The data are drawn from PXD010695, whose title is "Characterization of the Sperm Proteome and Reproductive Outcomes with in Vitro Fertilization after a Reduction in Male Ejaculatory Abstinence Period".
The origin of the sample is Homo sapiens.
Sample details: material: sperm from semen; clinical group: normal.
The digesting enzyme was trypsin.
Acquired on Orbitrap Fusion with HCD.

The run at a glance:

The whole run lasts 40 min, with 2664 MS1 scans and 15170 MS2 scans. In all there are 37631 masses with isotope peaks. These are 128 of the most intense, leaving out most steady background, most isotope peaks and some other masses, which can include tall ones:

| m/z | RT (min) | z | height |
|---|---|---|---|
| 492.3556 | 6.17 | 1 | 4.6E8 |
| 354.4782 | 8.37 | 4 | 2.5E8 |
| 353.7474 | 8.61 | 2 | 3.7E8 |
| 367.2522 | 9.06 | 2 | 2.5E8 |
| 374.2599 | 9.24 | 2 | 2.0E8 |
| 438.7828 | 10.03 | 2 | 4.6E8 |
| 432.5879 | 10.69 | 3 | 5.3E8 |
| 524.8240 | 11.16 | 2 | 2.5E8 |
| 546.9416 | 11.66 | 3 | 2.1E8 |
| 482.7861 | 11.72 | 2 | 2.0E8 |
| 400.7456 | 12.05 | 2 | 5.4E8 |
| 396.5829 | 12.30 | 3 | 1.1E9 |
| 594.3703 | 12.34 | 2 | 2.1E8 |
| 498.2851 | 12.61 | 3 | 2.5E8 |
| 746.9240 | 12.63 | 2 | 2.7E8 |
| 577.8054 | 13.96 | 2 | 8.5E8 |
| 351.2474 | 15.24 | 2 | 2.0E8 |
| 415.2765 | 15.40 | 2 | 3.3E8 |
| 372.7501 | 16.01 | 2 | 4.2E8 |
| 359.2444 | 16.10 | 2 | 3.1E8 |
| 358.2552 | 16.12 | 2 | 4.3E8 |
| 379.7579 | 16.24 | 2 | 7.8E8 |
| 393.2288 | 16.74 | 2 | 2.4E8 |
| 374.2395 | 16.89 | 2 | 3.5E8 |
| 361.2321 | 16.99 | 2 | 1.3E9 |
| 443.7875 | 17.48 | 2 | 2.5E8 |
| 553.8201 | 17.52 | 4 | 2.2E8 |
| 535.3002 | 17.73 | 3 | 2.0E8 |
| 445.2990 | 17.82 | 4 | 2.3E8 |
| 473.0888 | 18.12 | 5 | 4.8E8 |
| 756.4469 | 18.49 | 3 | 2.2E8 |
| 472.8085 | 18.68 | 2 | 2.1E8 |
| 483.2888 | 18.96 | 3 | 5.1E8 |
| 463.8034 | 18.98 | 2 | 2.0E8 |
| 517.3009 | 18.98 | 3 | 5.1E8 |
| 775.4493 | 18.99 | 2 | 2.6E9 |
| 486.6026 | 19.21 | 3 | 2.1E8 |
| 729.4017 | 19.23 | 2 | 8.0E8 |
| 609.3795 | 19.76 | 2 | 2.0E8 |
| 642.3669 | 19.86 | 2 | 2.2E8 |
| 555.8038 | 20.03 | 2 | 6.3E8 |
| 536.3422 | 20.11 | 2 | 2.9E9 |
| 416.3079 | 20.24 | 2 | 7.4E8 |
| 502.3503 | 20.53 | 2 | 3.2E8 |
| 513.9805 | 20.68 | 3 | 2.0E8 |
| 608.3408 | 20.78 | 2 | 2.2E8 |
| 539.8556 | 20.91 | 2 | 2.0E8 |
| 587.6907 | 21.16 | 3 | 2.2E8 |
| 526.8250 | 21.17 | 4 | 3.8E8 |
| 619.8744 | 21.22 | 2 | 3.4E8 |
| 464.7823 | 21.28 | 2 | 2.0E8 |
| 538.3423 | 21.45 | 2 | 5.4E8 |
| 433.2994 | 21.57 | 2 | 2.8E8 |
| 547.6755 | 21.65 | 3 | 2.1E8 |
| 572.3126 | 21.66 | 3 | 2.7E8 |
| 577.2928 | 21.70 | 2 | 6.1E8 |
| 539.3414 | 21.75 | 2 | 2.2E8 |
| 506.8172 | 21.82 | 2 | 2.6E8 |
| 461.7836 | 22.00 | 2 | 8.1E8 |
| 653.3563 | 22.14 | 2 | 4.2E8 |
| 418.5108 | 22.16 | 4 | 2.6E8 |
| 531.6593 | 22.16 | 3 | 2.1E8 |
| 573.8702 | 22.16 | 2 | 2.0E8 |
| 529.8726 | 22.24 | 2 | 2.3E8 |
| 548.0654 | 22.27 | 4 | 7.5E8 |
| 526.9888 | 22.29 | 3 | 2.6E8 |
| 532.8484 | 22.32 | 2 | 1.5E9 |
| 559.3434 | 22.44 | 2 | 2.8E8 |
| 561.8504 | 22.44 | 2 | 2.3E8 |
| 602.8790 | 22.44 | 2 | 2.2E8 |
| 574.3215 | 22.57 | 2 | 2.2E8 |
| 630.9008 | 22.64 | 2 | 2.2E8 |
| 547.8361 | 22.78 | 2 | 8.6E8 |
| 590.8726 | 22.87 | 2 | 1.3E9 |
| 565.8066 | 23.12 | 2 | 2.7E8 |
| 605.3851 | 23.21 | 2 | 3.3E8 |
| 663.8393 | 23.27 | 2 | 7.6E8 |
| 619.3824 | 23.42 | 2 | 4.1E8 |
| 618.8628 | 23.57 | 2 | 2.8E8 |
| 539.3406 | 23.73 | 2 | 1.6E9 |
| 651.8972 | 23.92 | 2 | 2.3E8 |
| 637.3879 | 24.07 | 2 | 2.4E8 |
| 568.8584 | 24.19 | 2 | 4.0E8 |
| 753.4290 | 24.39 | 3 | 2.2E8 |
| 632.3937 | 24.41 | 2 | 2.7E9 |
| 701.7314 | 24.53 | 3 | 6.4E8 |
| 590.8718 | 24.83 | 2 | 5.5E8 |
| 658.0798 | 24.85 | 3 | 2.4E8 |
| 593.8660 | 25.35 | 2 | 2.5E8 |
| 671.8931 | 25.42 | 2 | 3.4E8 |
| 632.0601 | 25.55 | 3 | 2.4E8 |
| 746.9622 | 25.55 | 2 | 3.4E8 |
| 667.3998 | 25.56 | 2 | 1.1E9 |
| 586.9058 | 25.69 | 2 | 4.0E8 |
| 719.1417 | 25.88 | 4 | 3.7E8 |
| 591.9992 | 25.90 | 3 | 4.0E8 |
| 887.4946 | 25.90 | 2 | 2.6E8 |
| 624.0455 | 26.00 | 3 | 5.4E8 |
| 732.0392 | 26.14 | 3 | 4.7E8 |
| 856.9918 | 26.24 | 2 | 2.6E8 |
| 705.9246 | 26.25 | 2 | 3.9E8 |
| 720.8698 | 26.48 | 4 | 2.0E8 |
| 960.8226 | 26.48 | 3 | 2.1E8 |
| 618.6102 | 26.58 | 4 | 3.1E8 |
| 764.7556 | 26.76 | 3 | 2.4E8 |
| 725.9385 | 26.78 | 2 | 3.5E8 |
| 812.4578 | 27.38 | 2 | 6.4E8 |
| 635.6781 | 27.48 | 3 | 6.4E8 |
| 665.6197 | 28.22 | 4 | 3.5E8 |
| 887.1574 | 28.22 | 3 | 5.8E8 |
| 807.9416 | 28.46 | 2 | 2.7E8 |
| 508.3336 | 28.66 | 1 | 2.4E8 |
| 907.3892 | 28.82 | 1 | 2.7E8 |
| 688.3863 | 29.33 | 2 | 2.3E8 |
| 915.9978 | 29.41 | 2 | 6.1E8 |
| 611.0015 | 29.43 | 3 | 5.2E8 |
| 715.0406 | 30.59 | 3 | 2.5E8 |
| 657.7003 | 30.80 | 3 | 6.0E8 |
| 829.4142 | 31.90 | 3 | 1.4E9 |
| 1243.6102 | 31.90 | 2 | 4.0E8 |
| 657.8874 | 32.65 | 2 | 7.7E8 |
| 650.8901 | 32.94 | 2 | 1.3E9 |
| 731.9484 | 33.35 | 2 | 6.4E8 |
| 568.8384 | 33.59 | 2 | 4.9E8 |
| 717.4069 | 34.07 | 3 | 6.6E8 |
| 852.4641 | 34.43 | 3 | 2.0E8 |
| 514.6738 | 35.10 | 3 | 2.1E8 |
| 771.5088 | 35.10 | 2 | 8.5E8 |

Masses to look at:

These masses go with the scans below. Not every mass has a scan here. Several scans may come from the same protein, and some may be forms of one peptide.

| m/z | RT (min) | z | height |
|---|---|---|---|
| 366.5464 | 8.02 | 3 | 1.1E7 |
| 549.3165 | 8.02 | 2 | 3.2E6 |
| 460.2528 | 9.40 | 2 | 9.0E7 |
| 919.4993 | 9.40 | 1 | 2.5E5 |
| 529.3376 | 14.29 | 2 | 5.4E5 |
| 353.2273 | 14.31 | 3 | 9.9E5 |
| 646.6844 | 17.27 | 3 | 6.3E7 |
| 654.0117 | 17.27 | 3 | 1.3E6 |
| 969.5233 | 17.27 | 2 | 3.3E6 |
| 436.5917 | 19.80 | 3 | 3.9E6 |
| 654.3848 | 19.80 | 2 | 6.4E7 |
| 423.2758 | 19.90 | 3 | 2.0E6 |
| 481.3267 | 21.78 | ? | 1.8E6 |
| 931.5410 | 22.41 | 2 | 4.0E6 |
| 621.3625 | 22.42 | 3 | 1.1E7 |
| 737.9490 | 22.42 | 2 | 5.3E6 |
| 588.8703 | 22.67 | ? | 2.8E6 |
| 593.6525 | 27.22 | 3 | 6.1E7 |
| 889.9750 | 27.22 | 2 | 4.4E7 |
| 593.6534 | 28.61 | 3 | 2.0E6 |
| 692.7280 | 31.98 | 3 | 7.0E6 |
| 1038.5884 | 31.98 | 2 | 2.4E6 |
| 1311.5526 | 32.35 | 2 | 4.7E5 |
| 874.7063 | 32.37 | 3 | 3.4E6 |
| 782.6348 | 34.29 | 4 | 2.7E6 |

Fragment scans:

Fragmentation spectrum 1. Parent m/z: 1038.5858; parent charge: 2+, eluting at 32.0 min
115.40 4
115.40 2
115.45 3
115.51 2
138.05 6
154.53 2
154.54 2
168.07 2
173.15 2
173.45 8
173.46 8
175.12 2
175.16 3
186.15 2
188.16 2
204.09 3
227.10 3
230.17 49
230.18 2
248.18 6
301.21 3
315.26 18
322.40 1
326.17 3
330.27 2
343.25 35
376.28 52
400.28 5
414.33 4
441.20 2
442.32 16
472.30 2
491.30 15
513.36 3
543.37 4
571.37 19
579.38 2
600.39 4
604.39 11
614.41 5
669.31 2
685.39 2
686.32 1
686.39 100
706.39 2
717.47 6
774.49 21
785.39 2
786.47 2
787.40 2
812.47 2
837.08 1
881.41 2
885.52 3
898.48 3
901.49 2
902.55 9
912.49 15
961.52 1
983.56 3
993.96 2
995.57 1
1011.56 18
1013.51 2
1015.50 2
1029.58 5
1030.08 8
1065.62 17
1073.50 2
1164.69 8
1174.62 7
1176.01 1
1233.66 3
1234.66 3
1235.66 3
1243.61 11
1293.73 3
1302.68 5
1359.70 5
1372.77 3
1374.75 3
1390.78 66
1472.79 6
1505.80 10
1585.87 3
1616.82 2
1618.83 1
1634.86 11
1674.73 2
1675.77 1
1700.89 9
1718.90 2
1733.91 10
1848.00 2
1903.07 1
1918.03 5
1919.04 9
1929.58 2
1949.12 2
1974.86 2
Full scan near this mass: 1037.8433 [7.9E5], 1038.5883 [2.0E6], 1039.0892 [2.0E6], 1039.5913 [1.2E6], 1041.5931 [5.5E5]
Peptide: [+229.1629]-IVEDPEVYQGLLDK[+229.1629] (prob. 0.99)
Source protein: V-type proton ATPase subunit E 2 (ATP6V1E2, Q96A05)
Annotated peaks: 376.28 is y_1; 491.30 is y_2; 604.39 is y_3; 717.47 is y_4; 774.49 is y_5; 902.55 is y_6; 1065.62 is y_7; 1164.69 is y_8; 1293.73 is y_9; 1390.78 is y_10; 1505.80 is y_11; 1634.86 is y_12; 1733.91 is y_13; 343.25 is b_1; 442.32 is b_2; 571.37 is b_3; 686.39 is b_4; 912.49 is b_6; 1011.56 is b_7; 1174.62 is b_8; 1302.68 is b_9; 1359.70 is b_10; 1472.79 is b_11; 1585.87 is b_12; 1700.89 is b_13; 885.52 is y_6-NH3; 1372.77 is y_10-H2O; 1616.82 is y_12-H2O; 315.26 is a_1; 414.33 is a_2; 543.37 is a_3; 983.56 is a_7; 1029.58 is p-H2O 2+; 1030.08 is p-NH3 2+; 227.10 is internal-PE; 326.17 is internal-PEV; 441.20 is internal-VEDP; 230.17 is intact tag

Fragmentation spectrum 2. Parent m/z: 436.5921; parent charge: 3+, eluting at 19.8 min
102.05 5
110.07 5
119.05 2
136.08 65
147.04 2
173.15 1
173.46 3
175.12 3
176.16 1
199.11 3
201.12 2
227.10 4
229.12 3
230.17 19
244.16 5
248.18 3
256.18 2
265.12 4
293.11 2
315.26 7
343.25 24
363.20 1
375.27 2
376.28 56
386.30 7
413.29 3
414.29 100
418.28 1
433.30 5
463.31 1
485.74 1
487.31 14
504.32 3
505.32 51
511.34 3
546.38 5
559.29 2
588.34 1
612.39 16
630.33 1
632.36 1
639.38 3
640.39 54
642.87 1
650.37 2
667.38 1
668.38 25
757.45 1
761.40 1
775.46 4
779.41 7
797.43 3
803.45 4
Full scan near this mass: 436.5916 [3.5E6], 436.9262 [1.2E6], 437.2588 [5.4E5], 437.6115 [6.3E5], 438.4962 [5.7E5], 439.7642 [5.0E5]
Peptide: [+229.1629]-LAPEYEK[+229.1629] (prob. 0.99)
Source protein: Protein disulfide-isomerase A4 (PDIA4, P13667)
Annotated peaks: 376.28 is y_1; 505.32 is y_2; 668.38 is y_3; 797.43 is y_4; 343.25 is b_1; 414.29 is b_2; 511.34 is b_3; 640.39 is b_4; 803.45 is b_5; 487.31 is y_2-H2O; 244.16 is y_2-H2O 2+; 650.37 is y_3-H2O; 779.41 is y_4-H2O; 315.26 is a_1; 386.30 is a_2; 612.39 is a_4; 775.46 is a_5; 199.11 is internal-PE-CO; 227.10 is internal-PE; 265.12 is internal-EY-CO; 293.11 is internal-EY; 102.05 is Imm-E; 136.08 is Imm-Y; 230.17 is intact tag

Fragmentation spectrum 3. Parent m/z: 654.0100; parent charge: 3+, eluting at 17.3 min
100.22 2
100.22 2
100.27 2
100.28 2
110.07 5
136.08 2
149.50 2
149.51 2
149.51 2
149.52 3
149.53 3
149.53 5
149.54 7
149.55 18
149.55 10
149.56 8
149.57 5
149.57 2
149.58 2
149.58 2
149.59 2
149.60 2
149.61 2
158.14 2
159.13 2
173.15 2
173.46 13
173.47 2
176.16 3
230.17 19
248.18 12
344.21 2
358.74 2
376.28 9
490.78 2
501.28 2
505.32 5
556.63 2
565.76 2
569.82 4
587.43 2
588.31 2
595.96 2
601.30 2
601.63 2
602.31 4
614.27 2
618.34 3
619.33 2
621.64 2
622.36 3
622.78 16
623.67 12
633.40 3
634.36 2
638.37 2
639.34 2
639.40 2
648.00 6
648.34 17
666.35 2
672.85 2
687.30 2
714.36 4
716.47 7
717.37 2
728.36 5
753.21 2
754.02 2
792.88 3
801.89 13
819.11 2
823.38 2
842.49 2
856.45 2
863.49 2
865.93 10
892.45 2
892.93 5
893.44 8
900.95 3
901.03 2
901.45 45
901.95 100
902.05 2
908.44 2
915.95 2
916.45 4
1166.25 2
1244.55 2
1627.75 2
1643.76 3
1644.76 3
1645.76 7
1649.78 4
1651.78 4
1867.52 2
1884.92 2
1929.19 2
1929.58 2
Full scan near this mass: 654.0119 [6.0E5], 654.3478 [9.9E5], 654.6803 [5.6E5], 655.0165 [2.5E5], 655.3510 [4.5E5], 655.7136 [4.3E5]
Peptide: no confident match

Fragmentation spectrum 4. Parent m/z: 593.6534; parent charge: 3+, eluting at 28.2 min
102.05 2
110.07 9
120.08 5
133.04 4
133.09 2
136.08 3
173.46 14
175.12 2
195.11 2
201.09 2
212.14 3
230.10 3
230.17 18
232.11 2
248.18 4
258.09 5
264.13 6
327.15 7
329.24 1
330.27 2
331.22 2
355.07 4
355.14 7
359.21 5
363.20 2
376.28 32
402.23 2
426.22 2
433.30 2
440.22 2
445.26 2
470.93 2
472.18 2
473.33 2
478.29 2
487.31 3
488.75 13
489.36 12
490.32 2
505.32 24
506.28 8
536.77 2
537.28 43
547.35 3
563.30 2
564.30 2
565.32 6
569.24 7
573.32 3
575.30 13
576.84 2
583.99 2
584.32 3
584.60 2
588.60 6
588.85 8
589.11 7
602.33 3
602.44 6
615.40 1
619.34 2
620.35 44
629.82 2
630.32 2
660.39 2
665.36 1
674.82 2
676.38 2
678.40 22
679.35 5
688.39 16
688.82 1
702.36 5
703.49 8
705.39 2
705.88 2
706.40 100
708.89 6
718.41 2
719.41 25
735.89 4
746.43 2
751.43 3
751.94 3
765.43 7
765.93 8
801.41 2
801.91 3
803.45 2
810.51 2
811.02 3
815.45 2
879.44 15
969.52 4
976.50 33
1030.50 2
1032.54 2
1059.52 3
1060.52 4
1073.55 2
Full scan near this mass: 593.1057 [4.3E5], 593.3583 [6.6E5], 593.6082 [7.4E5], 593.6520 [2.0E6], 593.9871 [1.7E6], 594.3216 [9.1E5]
Peptide: [+229.1629]-EFSLPPC[+57.0215]VDEK[+229.1629] (prob. 0.99)
Source protein: Outer dense fiber protein 1 (ODF1, Q14990)
Annotated peaks: 376.28 is y_1; 505.32 is y_2; 620.35 is y_3; 719.41 is y_4; 879.44 is y_5; 440.22 is y_5 2+; 976.50 is y_6; 488.75 is y_6 2+; 1073.55 is y_7; 537.28 is y_7 2+; 359.21 is b_1; 506.28 is b_2; 706.40 is b_4; 803.45 is b_5; 1060.52 is b_7; 487.31 is y_2-H2O; 602.33 is y_3-H2O; 702.36 is y_10-NH3 2+; 575.30 is b_3-H2O; 688.39 is b_4-H2O; 331.22 is a_1; 478.29 is a_2; 565.32 is a_3; 678.40 is a_4; 1032.54 is a_7; 195.11 is internal-PP; 230.10 is internal-PC[+57.0215]-CO; 258.09 is internal-PC[+57.0215]; 355.14 is internal-PPC[+57.0215]; 472.18 is internal-PC[+57.0215]VD; 569.24 is internal-PPC[+57.0215]VD; 102.05 is Imm-E; 120.08 is Imm-F; 133.04 is Imm-C(cam); 230.17 is intact tag

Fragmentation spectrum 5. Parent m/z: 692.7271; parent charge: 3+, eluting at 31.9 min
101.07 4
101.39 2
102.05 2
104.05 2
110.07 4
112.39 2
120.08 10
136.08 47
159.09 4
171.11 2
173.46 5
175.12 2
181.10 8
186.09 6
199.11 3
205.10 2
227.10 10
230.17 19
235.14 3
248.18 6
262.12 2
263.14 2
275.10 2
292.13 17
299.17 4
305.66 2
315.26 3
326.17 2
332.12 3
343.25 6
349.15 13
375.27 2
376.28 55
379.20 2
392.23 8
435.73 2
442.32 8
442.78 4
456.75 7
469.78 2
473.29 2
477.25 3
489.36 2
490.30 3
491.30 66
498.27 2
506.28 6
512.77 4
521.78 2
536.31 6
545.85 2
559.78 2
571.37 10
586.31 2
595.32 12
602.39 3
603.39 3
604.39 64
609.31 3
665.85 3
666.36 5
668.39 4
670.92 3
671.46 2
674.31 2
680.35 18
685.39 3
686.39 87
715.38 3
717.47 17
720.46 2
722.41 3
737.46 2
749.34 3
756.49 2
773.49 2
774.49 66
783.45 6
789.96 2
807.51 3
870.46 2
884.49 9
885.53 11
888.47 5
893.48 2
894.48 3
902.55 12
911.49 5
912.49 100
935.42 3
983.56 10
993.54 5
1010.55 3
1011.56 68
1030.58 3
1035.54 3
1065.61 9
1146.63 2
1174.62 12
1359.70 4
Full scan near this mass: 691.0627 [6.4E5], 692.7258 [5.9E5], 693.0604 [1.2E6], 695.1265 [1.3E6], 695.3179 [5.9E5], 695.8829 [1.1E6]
Same neutral mass as scan 1, in a different charge state and at about the same time. Recurring here: that scan's b_10, y_1, y_2, y_3, y_4, y_5, y_6 and y_7.
Peptide: [+229.1629]-IVEDPEVYQGLLDK[+229.1629] (prob. 0.99)
Source protein: V-type proton ATPase subunit E 2 (ATP6V1E2, Q96A05)
Annotated peaks: 376.28 is y_1; 491.30 is y_2; 604.39 is y_3; 717.47 is y_4; 774.49 is y_5; 902.55 is y_6; 1065.61 is y_7; 343.25 is b_1; 442.32 is b_2; 571.37 is b_3; 686.39 is b_4; 783.45 is b_5; 912.49 is b_6; 1011.56 is b_7; 1174.62 is b_8; 1359.70 is b_10; 473.29 is y_2-H2O; 756.49 is y_5-H2O; 885.53 is y_6-NH3; 442.78 is y_6-H2O 2+; 668.39 is b_4-H2O; 894.48 is b_6-H2O; 993.54 is b_7-H2O; 315.26 is a_1; 884.49 is a_6; 983.56 is a_7; 1146.63 is a_8; 171.11 is internal-GL; 186.09 is internal-QG; 199.11 is internal-PE-CO; 227.10 is internal-PE; 235.14 is internal-VY-CO; 263.14 is internal-VY; 292.13 is internal-YQ; 299.17 is internal-QGL; 326.17 is internal-PEV; 349.15 is internal-YQG; 674.31 is internal-PEVYQG; 101.07 is Imm-Q; 102.05 is Imm-E; 136.08 is Imm-Y; 230.17 is intact tag

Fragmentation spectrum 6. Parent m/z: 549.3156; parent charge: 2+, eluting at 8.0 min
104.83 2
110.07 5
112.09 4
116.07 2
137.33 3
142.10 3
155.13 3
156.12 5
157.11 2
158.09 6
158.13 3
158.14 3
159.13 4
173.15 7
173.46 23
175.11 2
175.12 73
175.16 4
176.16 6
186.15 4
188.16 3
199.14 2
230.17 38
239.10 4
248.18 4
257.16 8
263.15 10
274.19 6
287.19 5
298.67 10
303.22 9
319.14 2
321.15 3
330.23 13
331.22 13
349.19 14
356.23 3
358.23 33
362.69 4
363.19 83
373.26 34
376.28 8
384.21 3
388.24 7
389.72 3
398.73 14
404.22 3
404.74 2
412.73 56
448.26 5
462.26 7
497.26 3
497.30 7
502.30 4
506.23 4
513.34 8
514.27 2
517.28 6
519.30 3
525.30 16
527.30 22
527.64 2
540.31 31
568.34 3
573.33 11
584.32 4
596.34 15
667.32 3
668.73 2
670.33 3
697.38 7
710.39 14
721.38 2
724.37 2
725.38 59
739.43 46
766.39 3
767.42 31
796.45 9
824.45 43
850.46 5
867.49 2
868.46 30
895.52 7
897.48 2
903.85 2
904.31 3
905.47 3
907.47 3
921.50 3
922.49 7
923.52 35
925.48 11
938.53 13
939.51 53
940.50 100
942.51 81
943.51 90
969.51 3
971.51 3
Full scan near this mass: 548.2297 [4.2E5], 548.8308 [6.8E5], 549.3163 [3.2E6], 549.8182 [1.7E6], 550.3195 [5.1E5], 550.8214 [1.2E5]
Peptide: [+229.1629]-TGHAEVVR (prob. 0.99)
Source protein: Mitochondrial peptide methionine sulfoxide reductase (MSRA, Q9UJ68)
Annotated peaks: 175.12 is y_1; 274.19 is y_2; 373.26 is y_3; 502.30 is y_4; 573.33 is y_5; 710.39 is y_6; 767.42 is y_7; 384.21 is y_7 2+; 331.22 is b_1; 388.24 is b_2; 525.30 is b_3; 596.34 is b_4; 298.67 is b_4 2+; 725.38 is b_5; 363.19 is b_5 2+; 824.45 is b_6; 412.73 is b_6 2+; 923.52 is b_7; 462.26 is b_7 2+; 157.11 is y_1-H2O; 158.09 is y_1-NH3; 257.16 is y_2-NH3; 356.23 is y_3-NH3; 303.22 is a_1; 497.30 is a_3; 568.34 is a_4; 697.38 is a_5; 796.45 is a_6; 895.52 is a_7; 540.31 is p-H2O 2+; 199.14 is internal-VV; 110.07 is Imm-H; 112.09 is Imm-R-NH3; 230.17 is intact tag

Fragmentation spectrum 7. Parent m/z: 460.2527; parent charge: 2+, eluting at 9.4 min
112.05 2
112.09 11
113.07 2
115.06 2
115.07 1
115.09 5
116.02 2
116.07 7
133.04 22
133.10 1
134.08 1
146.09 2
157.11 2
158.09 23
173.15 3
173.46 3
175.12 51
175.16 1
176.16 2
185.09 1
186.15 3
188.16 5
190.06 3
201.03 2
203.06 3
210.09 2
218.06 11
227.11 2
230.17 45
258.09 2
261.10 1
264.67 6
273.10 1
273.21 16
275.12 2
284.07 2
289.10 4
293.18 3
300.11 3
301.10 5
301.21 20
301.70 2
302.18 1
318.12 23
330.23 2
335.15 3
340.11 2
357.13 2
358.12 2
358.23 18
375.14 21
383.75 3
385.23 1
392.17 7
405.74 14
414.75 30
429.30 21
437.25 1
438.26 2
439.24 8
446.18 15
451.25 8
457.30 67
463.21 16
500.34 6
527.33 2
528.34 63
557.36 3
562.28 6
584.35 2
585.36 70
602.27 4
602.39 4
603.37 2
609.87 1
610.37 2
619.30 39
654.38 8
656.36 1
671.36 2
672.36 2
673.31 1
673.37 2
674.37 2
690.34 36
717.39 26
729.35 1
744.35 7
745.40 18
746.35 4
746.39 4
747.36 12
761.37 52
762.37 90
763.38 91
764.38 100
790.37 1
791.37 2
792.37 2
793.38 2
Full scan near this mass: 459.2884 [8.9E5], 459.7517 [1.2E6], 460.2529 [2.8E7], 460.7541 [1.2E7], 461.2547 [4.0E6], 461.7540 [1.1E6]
Peptide: [+229.1629]-AGVAGC[+57.0215]R (prob. 0.99)
Source protein: Actin-related protein T3 (ACTRT3, Q9BYD9)
Annotated peaks: 175.12 is y_1; 335.15 is y_2; 392.17 is y_3; 463.21 is y_4; 562.28 is y_5; 619.30 is y_6; 301.21 is b_1; 358.23 is b_2; 457.30 is b_3; 528.34 is b_4; 585.36 is b_5; 157.11 is y_1-H2O; 158.09 is y_1-NH3; 318.12 is y_2-NH3; 375.14 is y_3-NH3; 446.18 is y_4-NH3; 602.27 is y_6-NH3; 273.21 is a_1; 330.23 is a_2; 429.30 is a_3; 500.34 is a_4; 557.36 is a_5; 451.25 is p-H2O 2+; 190.06 is internal-GC[+57.0215]-CO; 218.06 is internal-GC[+57.0215]; 289.10 is internal-AGC[+57.0215]; 112.09 is Imm-R-NH3; 133.04 is Imm-C(cam); 230.17 is intact tag

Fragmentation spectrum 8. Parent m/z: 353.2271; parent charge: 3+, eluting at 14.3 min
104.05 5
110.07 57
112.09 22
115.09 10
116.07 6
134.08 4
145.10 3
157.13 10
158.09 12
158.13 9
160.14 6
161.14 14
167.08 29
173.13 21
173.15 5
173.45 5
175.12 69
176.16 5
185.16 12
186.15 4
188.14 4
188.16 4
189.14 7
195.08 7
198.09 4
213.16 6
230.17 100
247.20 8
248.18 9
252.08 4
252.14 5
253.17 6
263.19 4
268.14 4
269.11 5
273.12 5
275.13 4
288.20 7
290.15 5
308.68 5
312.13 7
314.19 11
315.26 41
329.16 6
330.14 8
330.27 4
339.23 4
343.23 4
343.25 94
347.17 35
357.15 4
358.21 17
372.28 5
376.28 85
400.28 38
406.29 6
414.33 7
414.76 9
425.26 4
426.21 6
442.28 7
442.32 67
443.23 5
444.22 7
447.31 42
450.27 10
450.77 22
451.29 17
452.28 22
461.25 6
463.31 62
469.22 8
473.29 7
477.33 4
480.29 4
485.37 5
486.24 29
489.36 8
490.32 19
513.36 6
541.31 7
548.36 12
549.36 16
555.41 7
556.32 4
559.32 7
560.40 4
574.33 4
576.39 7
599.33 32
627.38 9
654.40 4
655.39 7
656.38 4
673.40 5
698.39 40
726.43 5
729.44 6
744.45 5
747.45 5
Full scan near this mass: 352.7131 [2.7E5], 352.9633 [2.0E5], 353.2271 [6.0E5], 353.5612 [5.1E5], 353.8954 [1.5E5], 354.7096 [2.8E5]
Peptide: [+229.1629]-IVIRGDR (prob. 0.99)
Source protein: Rab-like protein 6 (RABL6, Q3YEC7)
Annotated peaks: 175.12 is y_1; 290.15 is y_2; 347.17 is y_3; 252.14 is y_4 2+; 308.68 is y_5 2+; 358.21 is y_6 2+; 343.25 is b_1; 442.32 is b_2; 555.41 is b_3; 442.28 is b_6 2+; 158.09 is y_1-NH3; 273.12 is y_2-NH3; 329.16 is y_3-H2O; 330.14 is y_3-NH3; 486.24 is y_4-NH3; 599.33 is y_5-NH3; 698.39 is y_6-NH3; 315.26 is a_1; 414.33 is a_2; 112.09 is Imm-R-NH3; 230.17 is intact tag

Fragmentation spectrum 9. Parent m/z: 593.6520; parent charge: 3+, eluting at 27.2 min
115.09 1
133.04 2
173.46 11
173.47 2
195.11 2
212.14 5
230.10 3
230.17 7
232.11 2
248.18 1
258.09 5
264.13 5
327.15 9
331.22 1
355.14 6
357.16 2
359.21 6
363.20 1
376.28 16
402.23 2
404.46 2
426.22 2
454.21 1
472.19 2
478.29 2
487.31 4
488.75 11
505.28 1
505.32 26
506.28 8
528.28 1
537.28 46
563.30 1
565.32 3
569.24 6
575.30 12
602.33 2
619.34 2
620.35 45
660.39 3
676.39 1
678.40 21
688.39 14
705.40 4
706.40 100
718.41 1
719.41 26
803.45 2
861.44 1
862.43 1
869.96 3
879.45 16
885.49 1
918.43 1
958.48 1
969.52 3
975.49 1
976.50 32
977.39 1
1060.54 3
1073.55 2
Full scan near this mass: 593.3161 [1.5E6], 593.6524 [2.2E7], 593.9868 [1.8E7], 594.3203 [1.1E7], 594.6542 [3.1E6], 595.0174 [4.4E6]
Same precursor as scan 4. Shared peaks include scan 4's y_2, y_3, y_4, y_5, y_6, y_6 2+, y_7 and y_7 2+.
Peptide: [+229.1629]-EFSLPPC[+57.0215]VDEK[+229.1629] (prob. 0.99)
Source protein: Outer dense fiber protein 1 (ODF1, Q14990)
Annotated peaks: 376.28 is y_1; 505.32 is y_2; 620.35 is y_3; 719.41 is y_4; 879.45 is y_5; 976.50 is y_6; 488.75 is y_6 2+; 1073.55 is y_7; 537.28 is y_7 2+; 359.21 is b_1; 506.28 is b_2; 706.40 is b_4; 803.45 is b_5; 1060.54 is b_7; 487.31 is y_2-H2O; 602.33 is y_3-H2O; 861.44 is y_5-H2O; 958.48 is y_6-H2O; 528.28 is y_7-H2O 2+; 575.30 is b_3-H2O; 688.39 is b_4-H2O; 331.22 is a_1; 478.29 is a_2; 565.32 is a_3; 678.40 is a_4; 195.11 is internal-PP; 230.10 is internal-PC[+57.0215]-CO; 258.09 is internal-PC[+57.0215]; 355.14 is internal-PPC[+57.0215]; 357.16 is internal-PC[+57.0215]V; 454.21 is internal-PPC[+57.0215]V; 472.19 is internal-PC[+57.0215]VD; 569.24 is internal-PPC[+57.0215]VD; 133.04 is Imm-C(cam); 230.17 is intact tag

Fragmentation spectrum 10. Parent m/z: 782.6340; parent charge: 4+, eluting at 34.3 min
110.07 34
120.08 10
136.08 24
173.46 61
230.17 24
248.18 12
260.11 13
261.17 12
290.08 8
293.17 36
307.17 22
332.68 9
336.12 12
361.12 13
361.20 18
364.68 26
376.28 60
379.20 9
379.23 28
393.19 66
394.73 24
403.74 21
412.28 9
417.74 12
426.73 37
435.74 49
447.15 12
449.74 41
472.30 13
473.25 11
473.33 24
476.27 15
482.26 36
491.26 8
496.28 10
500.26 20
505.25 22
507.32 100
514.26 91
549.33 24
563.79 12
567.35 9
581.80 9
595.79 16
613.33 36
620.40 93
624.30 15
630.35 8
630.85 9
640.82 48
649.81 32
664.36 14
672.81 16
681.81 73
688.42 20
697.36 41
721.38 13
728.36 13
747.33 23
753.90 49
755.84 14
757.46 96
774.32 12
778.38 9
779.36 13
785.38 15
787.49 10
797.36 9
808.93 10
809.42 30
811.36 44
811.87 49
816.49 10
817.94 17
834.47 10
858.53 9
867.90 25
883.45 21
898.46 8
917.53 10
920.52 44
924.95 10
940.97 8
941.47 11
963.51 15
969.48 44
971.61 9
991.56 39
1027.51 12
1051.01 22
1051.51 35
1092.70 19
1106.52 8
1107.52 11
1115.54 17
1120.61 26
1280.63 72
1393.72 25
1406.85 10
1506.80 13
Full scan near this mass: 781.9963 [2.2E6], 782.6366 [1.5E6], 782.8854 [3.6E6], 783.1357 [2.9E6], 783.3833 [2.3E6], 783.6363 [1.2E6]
Peptide: [+229.1629]-M[+15.9949]VHN[+0.9840]GIEYGDMQLIC[+57.0215]EAYHLMK[+229.1629] (prob. 0.99)
Source protein: 6-phosphogluconate dehydrogenase, decarboxylating (PGD, P52209)
Annotated peaks: 376.28 is y_1; 507.32 is y_2; 620.40 is y_3; 757.46 is y_4; 379.23 is y_4 2+; 920.52 is y_5; 991.56 is y_6; 496.28 is y_6 2+; 1120.61 is y_7; 1280.63 is y_8; 640.82 is y_8 2+; 1393.72 is y_9; 697.36 is y_9 2+; 1506.80 is y_10; 753.90 is y_10 2+; 817.94 is y_11 2+; 883.45 is y_12 2+; 940.97 is y_13 2+; 969.48 is y_14 2+; 1051.01 is y_15 2+; 1115.54 is y_16 2+; 476.27 is b_2; 613.33 is b_3; 307.17 is b_3 2+; 728.36 is b_4; 364.68 is b_4 2+; 785.38 is b_5; 393.19 is b_5 2+; 898.46 is b_6; 449.74 is b_6 2+; 1027.51 is b_7; 514.26 is b_7 2+; 595.79 is b_8 2+; 624.30 is b_9 2+; 681.81 is b_10 2+; 747.33 is b_11 2+; 811.36 is b_12 2+; 867.90 is b_13 2+; 808.93 is y_11-H2O 2+; 809.42 is y_11-NH3 2+; 1106.52 is y_16-H2O 2+; 412.28 is b_2-CH4SO; 549.33 is b_3-CH4SO; 664.36 is b_4-CH4SO; 721.38 is b_5-CH4SO; 834.47 is b_6-CH4SO; 963.51 is b_7-CH4SO; 505.25 is b_7-H2O 2+; 672.81 is b_10-H2O 2+; 778.38 is p-NH3 4+; 260.11 is internal-MQ; 290.08 is internal-C[+57.0215]E; 336.12 is internal-YGD; 361.12 is internal-C[+57.0215]EA; 110.07 is Imm-H; 136.08 is Imm-Y; 230.17 is intact tag; 811.87 is b_12 2+ iso1; 941.47 is y_13 2+ iso1; 1051.51 is y_15 2+ iso1

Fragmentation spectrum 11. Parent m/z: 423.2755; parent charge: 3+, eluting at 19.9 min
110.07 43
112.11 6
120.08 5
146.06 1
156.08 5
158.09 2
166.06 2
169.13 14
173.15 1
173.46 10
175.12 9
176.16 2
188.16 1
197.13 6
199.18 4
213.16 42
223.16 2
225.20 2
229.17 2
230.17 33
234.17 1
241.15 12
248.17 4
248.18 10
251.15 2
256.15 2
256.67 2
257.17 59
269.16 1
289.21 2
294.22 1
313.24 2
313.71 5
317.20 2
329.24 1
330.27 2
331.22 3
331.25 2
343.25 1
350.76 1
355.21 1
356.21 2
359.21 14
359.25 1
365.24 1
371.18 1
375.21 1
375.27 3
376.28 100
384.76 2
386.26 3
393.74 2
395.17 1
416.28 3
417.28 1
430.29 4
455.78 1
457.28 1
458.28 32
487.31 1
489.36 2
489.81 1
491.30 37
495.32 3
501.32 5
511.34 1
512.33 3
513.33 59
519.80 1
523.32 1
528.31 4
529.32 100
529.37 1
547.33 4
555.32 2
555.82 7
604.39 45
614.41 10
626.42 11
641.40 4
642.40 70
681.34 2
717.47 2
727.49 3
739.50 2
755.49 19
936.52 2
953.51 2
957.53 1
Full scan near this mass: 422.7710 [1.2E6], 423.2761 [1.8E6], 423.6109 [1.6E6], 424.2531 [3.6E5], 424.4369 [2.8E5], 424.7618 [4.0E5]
Peptide: [+229.1629]-EVALLHK[+229.1629] (prob. 0.99)
Source protein: UV radiation resistance-associated gene protein (UVRAG, Q9P2Y5)
Annotated peaks: 376.28 is y_1; 513.33 is y_2; 257.17 is y_2 2+; 626.42 is y_3; 313.71 is y_3 2+; 739.50 is y_4; 359.21 is b_1; 458.28 is b_2; 529.32 is b_3; 642.40 is b_4; 755.49 is b_5; 359.25 is y_1-NH3; 495.32 is y_2-H2O; 331.22 is a_1; 430.29 is a_2; 501.32 is a_3; 614.41 is a_4; 727.49 is a_5; 417.28 is p-H2O 3+; 223.16 is internal-LH-CO; 251.15 is internal-LH; 110.07 is Imm-H; 230.17 is intact tag

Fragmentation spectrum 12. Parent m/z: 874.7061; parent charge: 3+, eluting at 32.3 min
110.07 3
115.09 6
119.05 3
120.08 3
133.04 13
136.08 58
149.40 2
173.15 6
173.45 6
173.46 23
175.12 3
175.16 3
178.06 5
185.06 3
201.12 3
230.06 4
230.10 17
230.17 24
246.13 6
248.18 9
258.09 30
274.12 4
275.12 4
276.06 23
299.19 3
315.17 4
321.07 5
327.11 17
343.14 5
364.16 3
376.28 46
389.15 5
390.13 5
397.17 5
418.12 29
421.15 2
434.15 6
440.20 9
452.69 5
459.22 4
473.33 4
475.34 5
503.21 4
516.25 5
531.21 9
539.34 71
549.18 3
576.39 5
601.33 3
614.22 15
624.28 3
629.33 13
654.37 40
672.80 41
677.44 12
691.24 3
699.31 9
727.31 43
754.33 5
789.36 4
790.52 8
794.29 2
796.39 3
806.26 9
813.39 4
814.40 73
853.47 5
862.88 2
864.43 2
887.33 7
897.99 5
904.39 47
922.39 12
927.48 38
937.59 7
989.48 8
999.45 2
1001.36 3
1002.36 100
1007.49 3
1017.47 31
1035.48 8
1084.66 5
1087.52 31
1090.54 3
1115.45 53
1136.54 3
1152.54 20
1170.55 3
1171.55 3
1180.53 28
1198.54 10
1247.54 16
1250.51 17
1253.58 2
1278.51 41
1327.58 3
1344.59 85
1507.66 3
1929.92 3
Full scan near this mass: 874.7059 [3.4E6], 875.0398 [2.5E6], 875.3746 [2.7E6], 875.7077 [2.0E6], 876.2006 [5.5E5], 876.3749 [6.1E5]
Peptide: [+229.1629]-S[+79.9663]C[+57.0215]GLC[+57.0215]DLYPC[+57.0215]C[+57.0215]LC[+57.0215]DYK[+229.1629] (prob. 0.99)
Source protein: Outer dense fiber protein 1 (ODF1, Q14990)
Annotated peaks: 376.28 is y_1; 539.34 is y_2; 654.37 is y_3; 814.40 is y_4; 927.48 is y_5; 1087.52 is y_6; 1247.54 is y_7; 624.28 is y_7 2+; 1344.59 is y_8; 672.80 is y_8 2+; 1507.66 is y_9; 754.33 is y_9 2+; 397.17 is b_1; 614.22 is b_3; 727.31 is b_4; 887.33 is b_5; 1002.36 is b_6; 1115.45 is b_7; 1278.51 is b_8; 796.39 is y_4-H2O; 459.22 is b_2-H3PO4; 516.25 is b_3-H3PO4; 629.33 is b_4-H3PO4; 789.36 is b_5-H3PO4; 904.39 is b_6-H3PO4; 1017.47 is b_7-H3PO4; 1180.53 is b_8-H3PO4; 699.31 is a_4; 1250.51 is a_8; 230.10 is internal-PC[+57.0215]-CO; 246.13 is internal-LC[+57.0215]-CO; 258.09 is internal-PC[+57.0215]; 274.12 is internal-LC[+57.0215]; 276.06 is internal-C[+57.0215]D; 321.07 is internal-C[+57.0215]C[+57.0215]; 389.15 is internal-LC[+57.0215]D; 418.12 is internal-PC[+57.0215]C[+57.0215]; 421.15 is internal-YPC[+57.0215]; 434.15 is internal-C[+57.0215]C[+57.0215]L; 531.21 is internal-PC[+57.0215]C[+57.0215]L; 549.18 is internal-C[+57.0215]LC[+57.0215]D; 691.24 is internal-PC[+57.0215]C[+57.0215]LC[+57.0215]; 806.26 is internal-PC[+57.0215]C[+57.0215]LC[+57.0215]D; 133.04 is Imm-C(cam); 136.08 is Imm-Y; 230.17 is intact tag

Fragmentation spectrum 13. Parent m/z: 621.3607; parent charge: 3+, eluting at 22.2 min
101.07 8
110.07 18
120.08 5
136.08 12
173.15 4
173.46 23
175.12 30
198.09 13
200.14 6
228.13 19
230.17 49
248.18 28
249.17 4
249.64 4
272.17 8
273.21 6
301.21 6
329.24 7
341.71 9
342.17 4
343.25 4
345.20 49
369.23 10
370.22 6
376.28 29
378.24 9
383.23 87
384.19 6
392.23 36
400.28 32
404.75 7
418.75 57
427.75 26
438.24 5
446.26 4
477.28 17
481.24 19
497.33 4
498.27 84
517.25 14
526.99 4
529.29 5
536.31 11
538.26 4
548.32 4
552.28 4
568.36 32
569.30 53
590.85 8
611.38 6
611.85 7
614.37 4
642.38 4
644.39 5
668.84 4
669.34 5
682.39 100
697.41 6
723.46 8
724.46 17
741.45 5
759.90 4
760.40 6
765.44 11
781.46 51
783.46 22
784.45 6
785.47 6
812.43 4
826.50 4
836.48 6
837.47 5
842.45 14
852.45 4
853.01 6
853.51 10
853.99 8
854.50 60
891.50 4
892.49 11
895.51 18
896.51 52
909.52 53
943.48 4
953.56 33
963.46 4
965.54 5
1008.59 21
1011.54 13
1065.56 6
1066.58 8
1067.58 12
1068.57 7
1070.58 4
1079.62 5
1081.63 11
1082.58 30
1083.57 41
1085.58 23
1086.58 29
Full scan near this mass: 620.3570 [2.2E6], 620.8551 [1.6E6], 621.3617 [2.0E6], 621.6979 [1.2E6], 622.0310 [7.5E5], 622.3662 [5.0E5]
Peptide: [+229.1629]-VAPANTAVQVIAPPER (prob. 0.99)
Source protein: Actin-related protein T3 (ACTRT3, Q9BYD9)
Annotated peaks: 175.12 is y_1; 498.27 is y_4; 249.64 is y_4 2+; 569.30 is y_5; 682.39 is y_6; 781.46 is y_7; 909.52 is y_8; 1008.59 is y_9; 1079.62 is y_10; 329.24 is b_1; 400.28 is b_2; 497.33 is b_3; 568.36 is b_4; 783.46 is b_6; 854.50 is b_7; 953.56 is b_8; 1081.63 is b_9; 384.19 is y_3-NH3; 481.24 is y_4-NH3; 552.28 is y_5-NH3; 891.50 is y_8-H2O; 892.49 is y_8-NH3; 446.26 is y_8-H2O 2+; 765.44 is b_6-H2O; 836.48 is b_7-H2O; 837.47 is b_7-NH3; 826.50 is a_7; 101.07 is Imm-Q; 230.17 is intact tag

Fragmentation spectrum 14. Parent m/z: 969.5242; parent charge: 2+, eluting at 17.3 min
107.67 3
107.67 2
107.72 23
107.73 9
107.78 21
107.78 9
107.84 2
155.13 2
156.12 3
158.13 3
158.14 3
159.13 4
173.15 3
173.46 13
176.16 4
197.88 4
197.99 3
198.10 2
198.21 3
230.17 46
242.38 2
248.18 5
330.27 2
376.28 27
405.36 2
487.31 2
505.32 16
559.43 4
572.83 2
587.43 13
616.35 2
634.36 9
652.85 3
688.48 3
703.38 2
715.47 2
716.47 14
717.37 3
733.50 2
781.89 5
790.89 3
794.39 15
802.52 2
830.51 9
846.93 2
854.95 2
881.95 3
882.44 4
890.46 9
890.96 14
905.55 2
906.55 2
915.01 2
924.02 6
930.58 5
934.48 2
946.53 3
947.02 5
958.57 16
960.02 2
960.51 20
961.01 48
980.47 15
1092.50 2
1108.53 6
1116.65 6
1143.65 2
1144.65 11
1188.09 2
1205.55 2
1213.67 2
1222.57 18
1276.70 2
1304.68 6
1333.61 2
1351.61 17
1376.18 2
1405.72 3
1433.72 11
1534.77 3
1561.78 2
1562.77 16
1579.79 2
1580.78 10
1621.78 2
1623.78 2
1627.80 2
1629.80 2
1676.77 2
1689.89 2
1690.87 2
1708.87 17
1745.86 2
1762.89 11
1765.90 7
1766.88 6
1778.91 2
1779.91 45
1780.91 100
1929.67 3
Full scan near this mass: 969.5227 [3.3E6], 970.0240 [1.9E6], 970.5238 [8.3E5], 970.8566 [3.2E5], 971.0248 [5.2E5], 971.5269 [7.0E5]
Peptide: [+229.1629]-K[+229.1629]ENQWC[+57.0215]EEK[+229.1629] (prob. 0.99)
Source protein: S-phase kinase-associated protein 1 (SKP1, P63208)
Annotated peaks: 376.28 is y_1; 505.32 is y_2; 634.36 is y_3; 794.39 is y_4; 980.47 is y_5; 1108.53 is y_6; 1222.57 is y_7; 1351.61 is y_8; 587.43 is b_1; 716.47 is b_2; 830.51 is b_3; 958.57 is b_4; 1144.65 is b_5; 572.83 is b_5 2+; 1304.68 is b_6; 652.85 is b_6 2+; 1433.72 is b_7; 717.37 is b_7 2+; 1562.77 is b_8; 781.89 is b_8 2+; 487.31 is y_2-H2O; 616.35 is y_3-H2O; 1205.55 is y_7-NH3; 1333.61 is y_8-H2O; 559.43 is a_1; 688.48 is a_2; 802.52 is a_3; 930.58 is a_4; 1116.65 is a_5; 1276.70 is a_6; 1405.72 is a_7; 1534.77 is a_8; 960.51 is p-H2O 2+; 961.01 is p-NH3 2+; 230.17 is intact tag

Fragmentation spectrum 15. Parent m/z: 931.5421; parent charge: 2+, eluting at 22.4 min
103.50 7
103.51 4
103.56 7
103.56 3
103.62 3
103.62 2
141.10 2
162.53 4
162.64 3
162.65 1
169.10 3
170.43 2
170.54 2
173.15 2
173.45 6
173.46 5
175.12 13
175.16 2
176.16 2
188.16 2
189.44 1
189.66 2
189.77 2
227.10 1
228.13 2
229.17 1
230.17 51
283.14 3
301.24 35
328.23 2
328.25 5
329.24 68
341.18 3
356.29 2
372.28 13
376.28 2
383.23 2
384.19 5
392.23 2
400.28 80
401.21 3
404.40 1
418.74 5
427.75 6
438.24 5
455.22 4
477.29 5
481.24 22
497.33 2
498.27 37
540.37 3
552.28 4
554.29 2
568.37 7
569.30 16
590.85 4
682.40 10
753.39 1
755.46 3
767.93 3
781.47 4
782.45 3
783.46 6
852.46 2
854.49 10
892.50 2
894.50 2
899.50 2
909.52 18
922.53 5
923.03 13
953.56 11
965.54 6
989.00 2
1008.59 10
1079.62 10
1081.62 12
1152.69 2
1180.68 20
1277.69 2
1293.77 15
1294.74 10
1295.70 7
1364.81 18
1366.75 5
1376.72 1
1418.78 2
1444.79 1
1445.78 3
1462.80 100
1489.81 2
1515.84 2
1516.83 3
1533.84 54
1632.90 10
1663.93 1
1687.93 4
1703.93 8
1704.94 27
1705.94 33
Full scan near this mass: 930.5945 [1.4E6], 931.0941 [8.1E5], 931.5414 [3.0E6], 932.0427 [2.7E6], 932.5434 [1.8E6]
The same neutral mass as scan 13, in a different charge state and at about the same time. Shared peaks include that scan's b_8, b_9, y_1, y_4, y_5, y_8, y_9 and y_10.
Peptide: [+229.1629]-VAPANTAVQVIAPPER (prob. 0.99)
Source protein: Actin-related protein T3 (ACTRT3, Q9BYD9)
Annotated peaks: 175.12 is y_1; 401.21 is y_3; 498.27 is y_4; 569.30 is y_5; 909.52 is y_8; 1008.59 is y_9; 1079.62 is y_10; 1462.80 is y_14; 1533.84 is y_15; 329.24 is b_1; 400.28 is b_2; 497.33 is b_3; 568.37 is b_4; 682.40 is b_5; 783.46 is b_6; 854.49 is b_7; 953.56 is b_8; 1081.62 is b_9; 1180.68 is b_10; 1293.77 is b_11; 1364.81 is b_12; 384.19 is y_3-NH3; 481.24 is y_4-NH3; 552.28 is y_5-NH3; 1277.69 is y_12-NH3; 1444.79 is y_14-H2O; 1445.78 is y_14-NH3; 1515.84 is y_15-H2O; 301.24 is a_1; 372.28 is a_2; 540.37 is a_4; 755.46 is a_6; 1152.69 is a_10; 922.53 is p-H2O 2+; 923.03 is p-NH3 2+; 141.10 is internal-AP-CO; 169.10 is internal-AP; 227.10 is internal-PE; 228.13 is internal-VQ; 283.14 is internal-PAN; 455.22 is internal-PANTA; 554.29 is internal-PANTAV; 230.17 is intact tag

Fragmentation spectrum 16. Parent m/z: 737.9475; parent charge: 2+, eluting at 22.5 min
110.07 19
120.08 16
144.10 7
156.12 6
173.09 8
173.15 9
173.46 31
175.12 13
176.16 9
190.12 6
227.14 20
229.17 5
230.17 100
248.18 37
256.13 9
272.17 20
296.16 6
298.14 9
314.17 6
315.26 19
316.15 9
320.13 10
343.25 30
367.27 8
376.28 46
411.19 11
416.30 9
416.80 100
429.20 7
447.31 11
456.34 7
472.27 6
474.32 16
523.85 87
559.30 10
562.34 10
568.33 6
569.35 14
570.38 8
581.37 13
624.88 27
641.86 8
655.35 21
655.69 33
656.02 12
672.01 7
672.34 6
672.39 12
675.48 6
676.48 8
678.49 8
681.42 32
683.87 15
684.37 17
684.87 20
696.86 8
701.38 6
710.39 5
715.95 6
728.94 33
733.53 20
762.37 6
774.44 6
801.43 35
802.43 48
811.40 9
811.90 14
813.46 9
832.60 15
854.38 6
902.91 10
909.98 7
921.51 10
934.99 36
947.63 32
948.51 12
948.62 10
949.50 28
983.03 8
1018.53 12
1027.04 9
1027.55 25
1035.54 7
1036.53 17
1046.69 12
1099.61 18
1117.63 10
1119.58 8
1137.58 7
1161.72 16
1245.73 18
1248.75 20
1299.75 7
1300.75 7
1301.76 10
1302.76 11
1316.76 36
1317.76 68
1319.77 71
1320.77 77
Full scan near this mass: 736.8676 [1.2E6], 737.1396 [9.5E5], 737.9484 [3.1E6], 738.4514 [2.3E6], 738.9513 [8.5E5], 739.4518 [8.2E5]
Peptide: [+42.0106]-ALSDVDVK[+229.1629]K[+229.1629] (prob. 0.99)
Source protein: V-type proton ATPase subunit E 2 (ATP6V1E2, Q96A05)
Annotated peaks: 376.28 is y_1; 733.53 is y_2; 832.60 is y_3; 947.63 is y_4; 474.32 is y_4 2+; 1046.69 is y_5; 523.85 is y_5 2+; 1161.72 is y_6; 581.37 is y_6 2+; 1248.75 is y_7; 624.88 is y_7 2+; 681.42 is y_8 2+; 227.14 is b_2; 314.17 is b_3; 429.20 is b_4; 1099.61 is b_8; 296.16 is b_3-H2O; 411.19 is b_4-H2O; 728.94 is p-H2O 2+; 298.14 is internal-LSD-H2O; 316.15 is internal-LSD; 230.17 is intact tag

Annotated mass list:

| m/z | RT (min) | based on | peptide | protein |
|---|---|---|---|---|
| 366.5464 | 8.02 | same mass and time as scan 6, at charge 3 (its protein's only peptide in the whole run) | [+229.1629]-TGHAEVVR | MSRA (rests on one peptide) |
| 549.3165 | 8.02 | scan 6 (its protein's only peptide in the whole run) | [+229.1629]-TGHAEVVR | MSRA (rests on one peptide) |
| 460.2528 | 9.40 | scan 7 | [+229.1629]-AGVAGC[+57.0215]R | ACTRT3 |
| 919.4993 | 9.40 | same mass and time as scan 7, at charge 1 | [+229.1629]-AGVAGC[+57.0215]R | ACTRT3 |
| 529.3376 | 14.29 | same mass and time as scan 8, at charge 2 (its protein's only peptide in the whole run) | [+229.1629]-IVIRGDR | RABL6 (rests on one peptide) |
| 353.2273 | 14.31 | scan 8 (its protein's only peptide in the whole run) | [+229.1629]-IVIRGDR | RABL6 (rests on one peptide) |
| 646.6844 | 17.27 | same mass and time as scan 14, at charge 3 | [+229.1629]-K[+229.1629]ENQWC[+57.0215]EEK[+229.1629] | SKP1 |
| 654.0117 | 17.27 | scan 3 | no label | - |
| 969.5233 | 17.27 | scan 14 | [+229.1629]-K[+229.1629]ENQWC[+57.0215]EEK[+229.1629] | SKP1 |
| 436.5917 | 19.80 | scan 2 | [+229.1629]-LAPEYEK[+229.1629] | PDIA4 |
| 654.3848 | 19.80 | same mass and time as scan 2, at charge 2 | [+229.1629]-LAPEYEK[+229.1629] | PDIA4 |
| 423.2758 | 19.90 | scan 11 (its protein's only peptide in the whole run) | [+229.1629]-EVALLHK[+229.1629] | UVRAG (rests on one peptide) |
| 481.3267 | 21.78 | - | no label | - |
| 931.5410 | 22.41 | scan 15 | [+229.1629]-VAPANTAVQVIAPPER | ACTRT3 |
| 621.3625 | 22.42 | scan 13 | [+229.1629]-VAPANTAVQVIAPPER | ACTRT3 |
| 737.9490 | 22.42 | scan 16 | [+42.0106]-ALSDVDVK[+229.1629]K[+229.1629] | ATP6V1E2 |
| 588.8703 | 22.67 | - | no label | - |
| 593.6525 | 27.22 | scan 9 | [+229.1629]-EFSLPPC[+57.0215]VDEK[+229.1629] | ODF1 |
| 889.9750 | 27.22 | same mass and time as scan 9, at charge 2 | [+229.1629]-EFSLPPC[+57.0215]VDEK[+229.1629] | ODF1 |
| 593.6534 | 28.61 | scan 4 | [+229.1629]-EFSLPPC[+57.0215]VDEK[+229.1629] | ODF1 |
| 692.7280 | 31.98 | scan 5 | [+229.1629]-IVEDPEVYQGLLDK[+229.1629] | ATP6V1E2 |
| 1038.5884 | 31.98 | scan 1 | [+229.1629]-IVEDPEVYQGLLDK[+229.1629] | ATP6V1E2 |
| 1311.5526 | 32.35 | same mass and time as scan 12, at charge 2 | [+229.1629]-S[+79.9663]C[+57.0215]GLC[+57.0215]DLYPC[+57.0215]C[+57.0215]LC[+57.0215]DYK[+229.1629] | ODF1 |
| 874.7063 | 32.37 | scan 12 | [+229.1629]-S[+79.9663]C[+57.0215]GLC[+57.0215]DLYPC[+57.0215]C[+57.0215]LC[+57.0215]DYK[+229.1629] | ODF1 |
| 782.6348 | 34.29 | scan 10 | [+229.1629]-M[+15.9949]VHN[+0.9840]GIEYGDMQLIC[+57.0215]EAYHLMK[+229.1629] | PGD |

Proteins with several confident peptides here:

- Scans 1, 5 and 16: 2 peptides of V-type proton ATPase subunit E 2 (ATP6V1E2, Q96A05). These scans cover residues 2-10 and 105-118 of its 226 residues.
- Scans 4, 9 and 12: 2 peptides of Outer dense fiber protein 1 (ODF1, Q14990). These scans cover residues 64-79 and 174-184 of its 250 residues.
- Scans 7, 13 and 15: 2 peptides of Actin-related protein T3 (ACTRT3, Q9BYD9). These scans cover residues 19-25 and 317-332 of its 372 residues.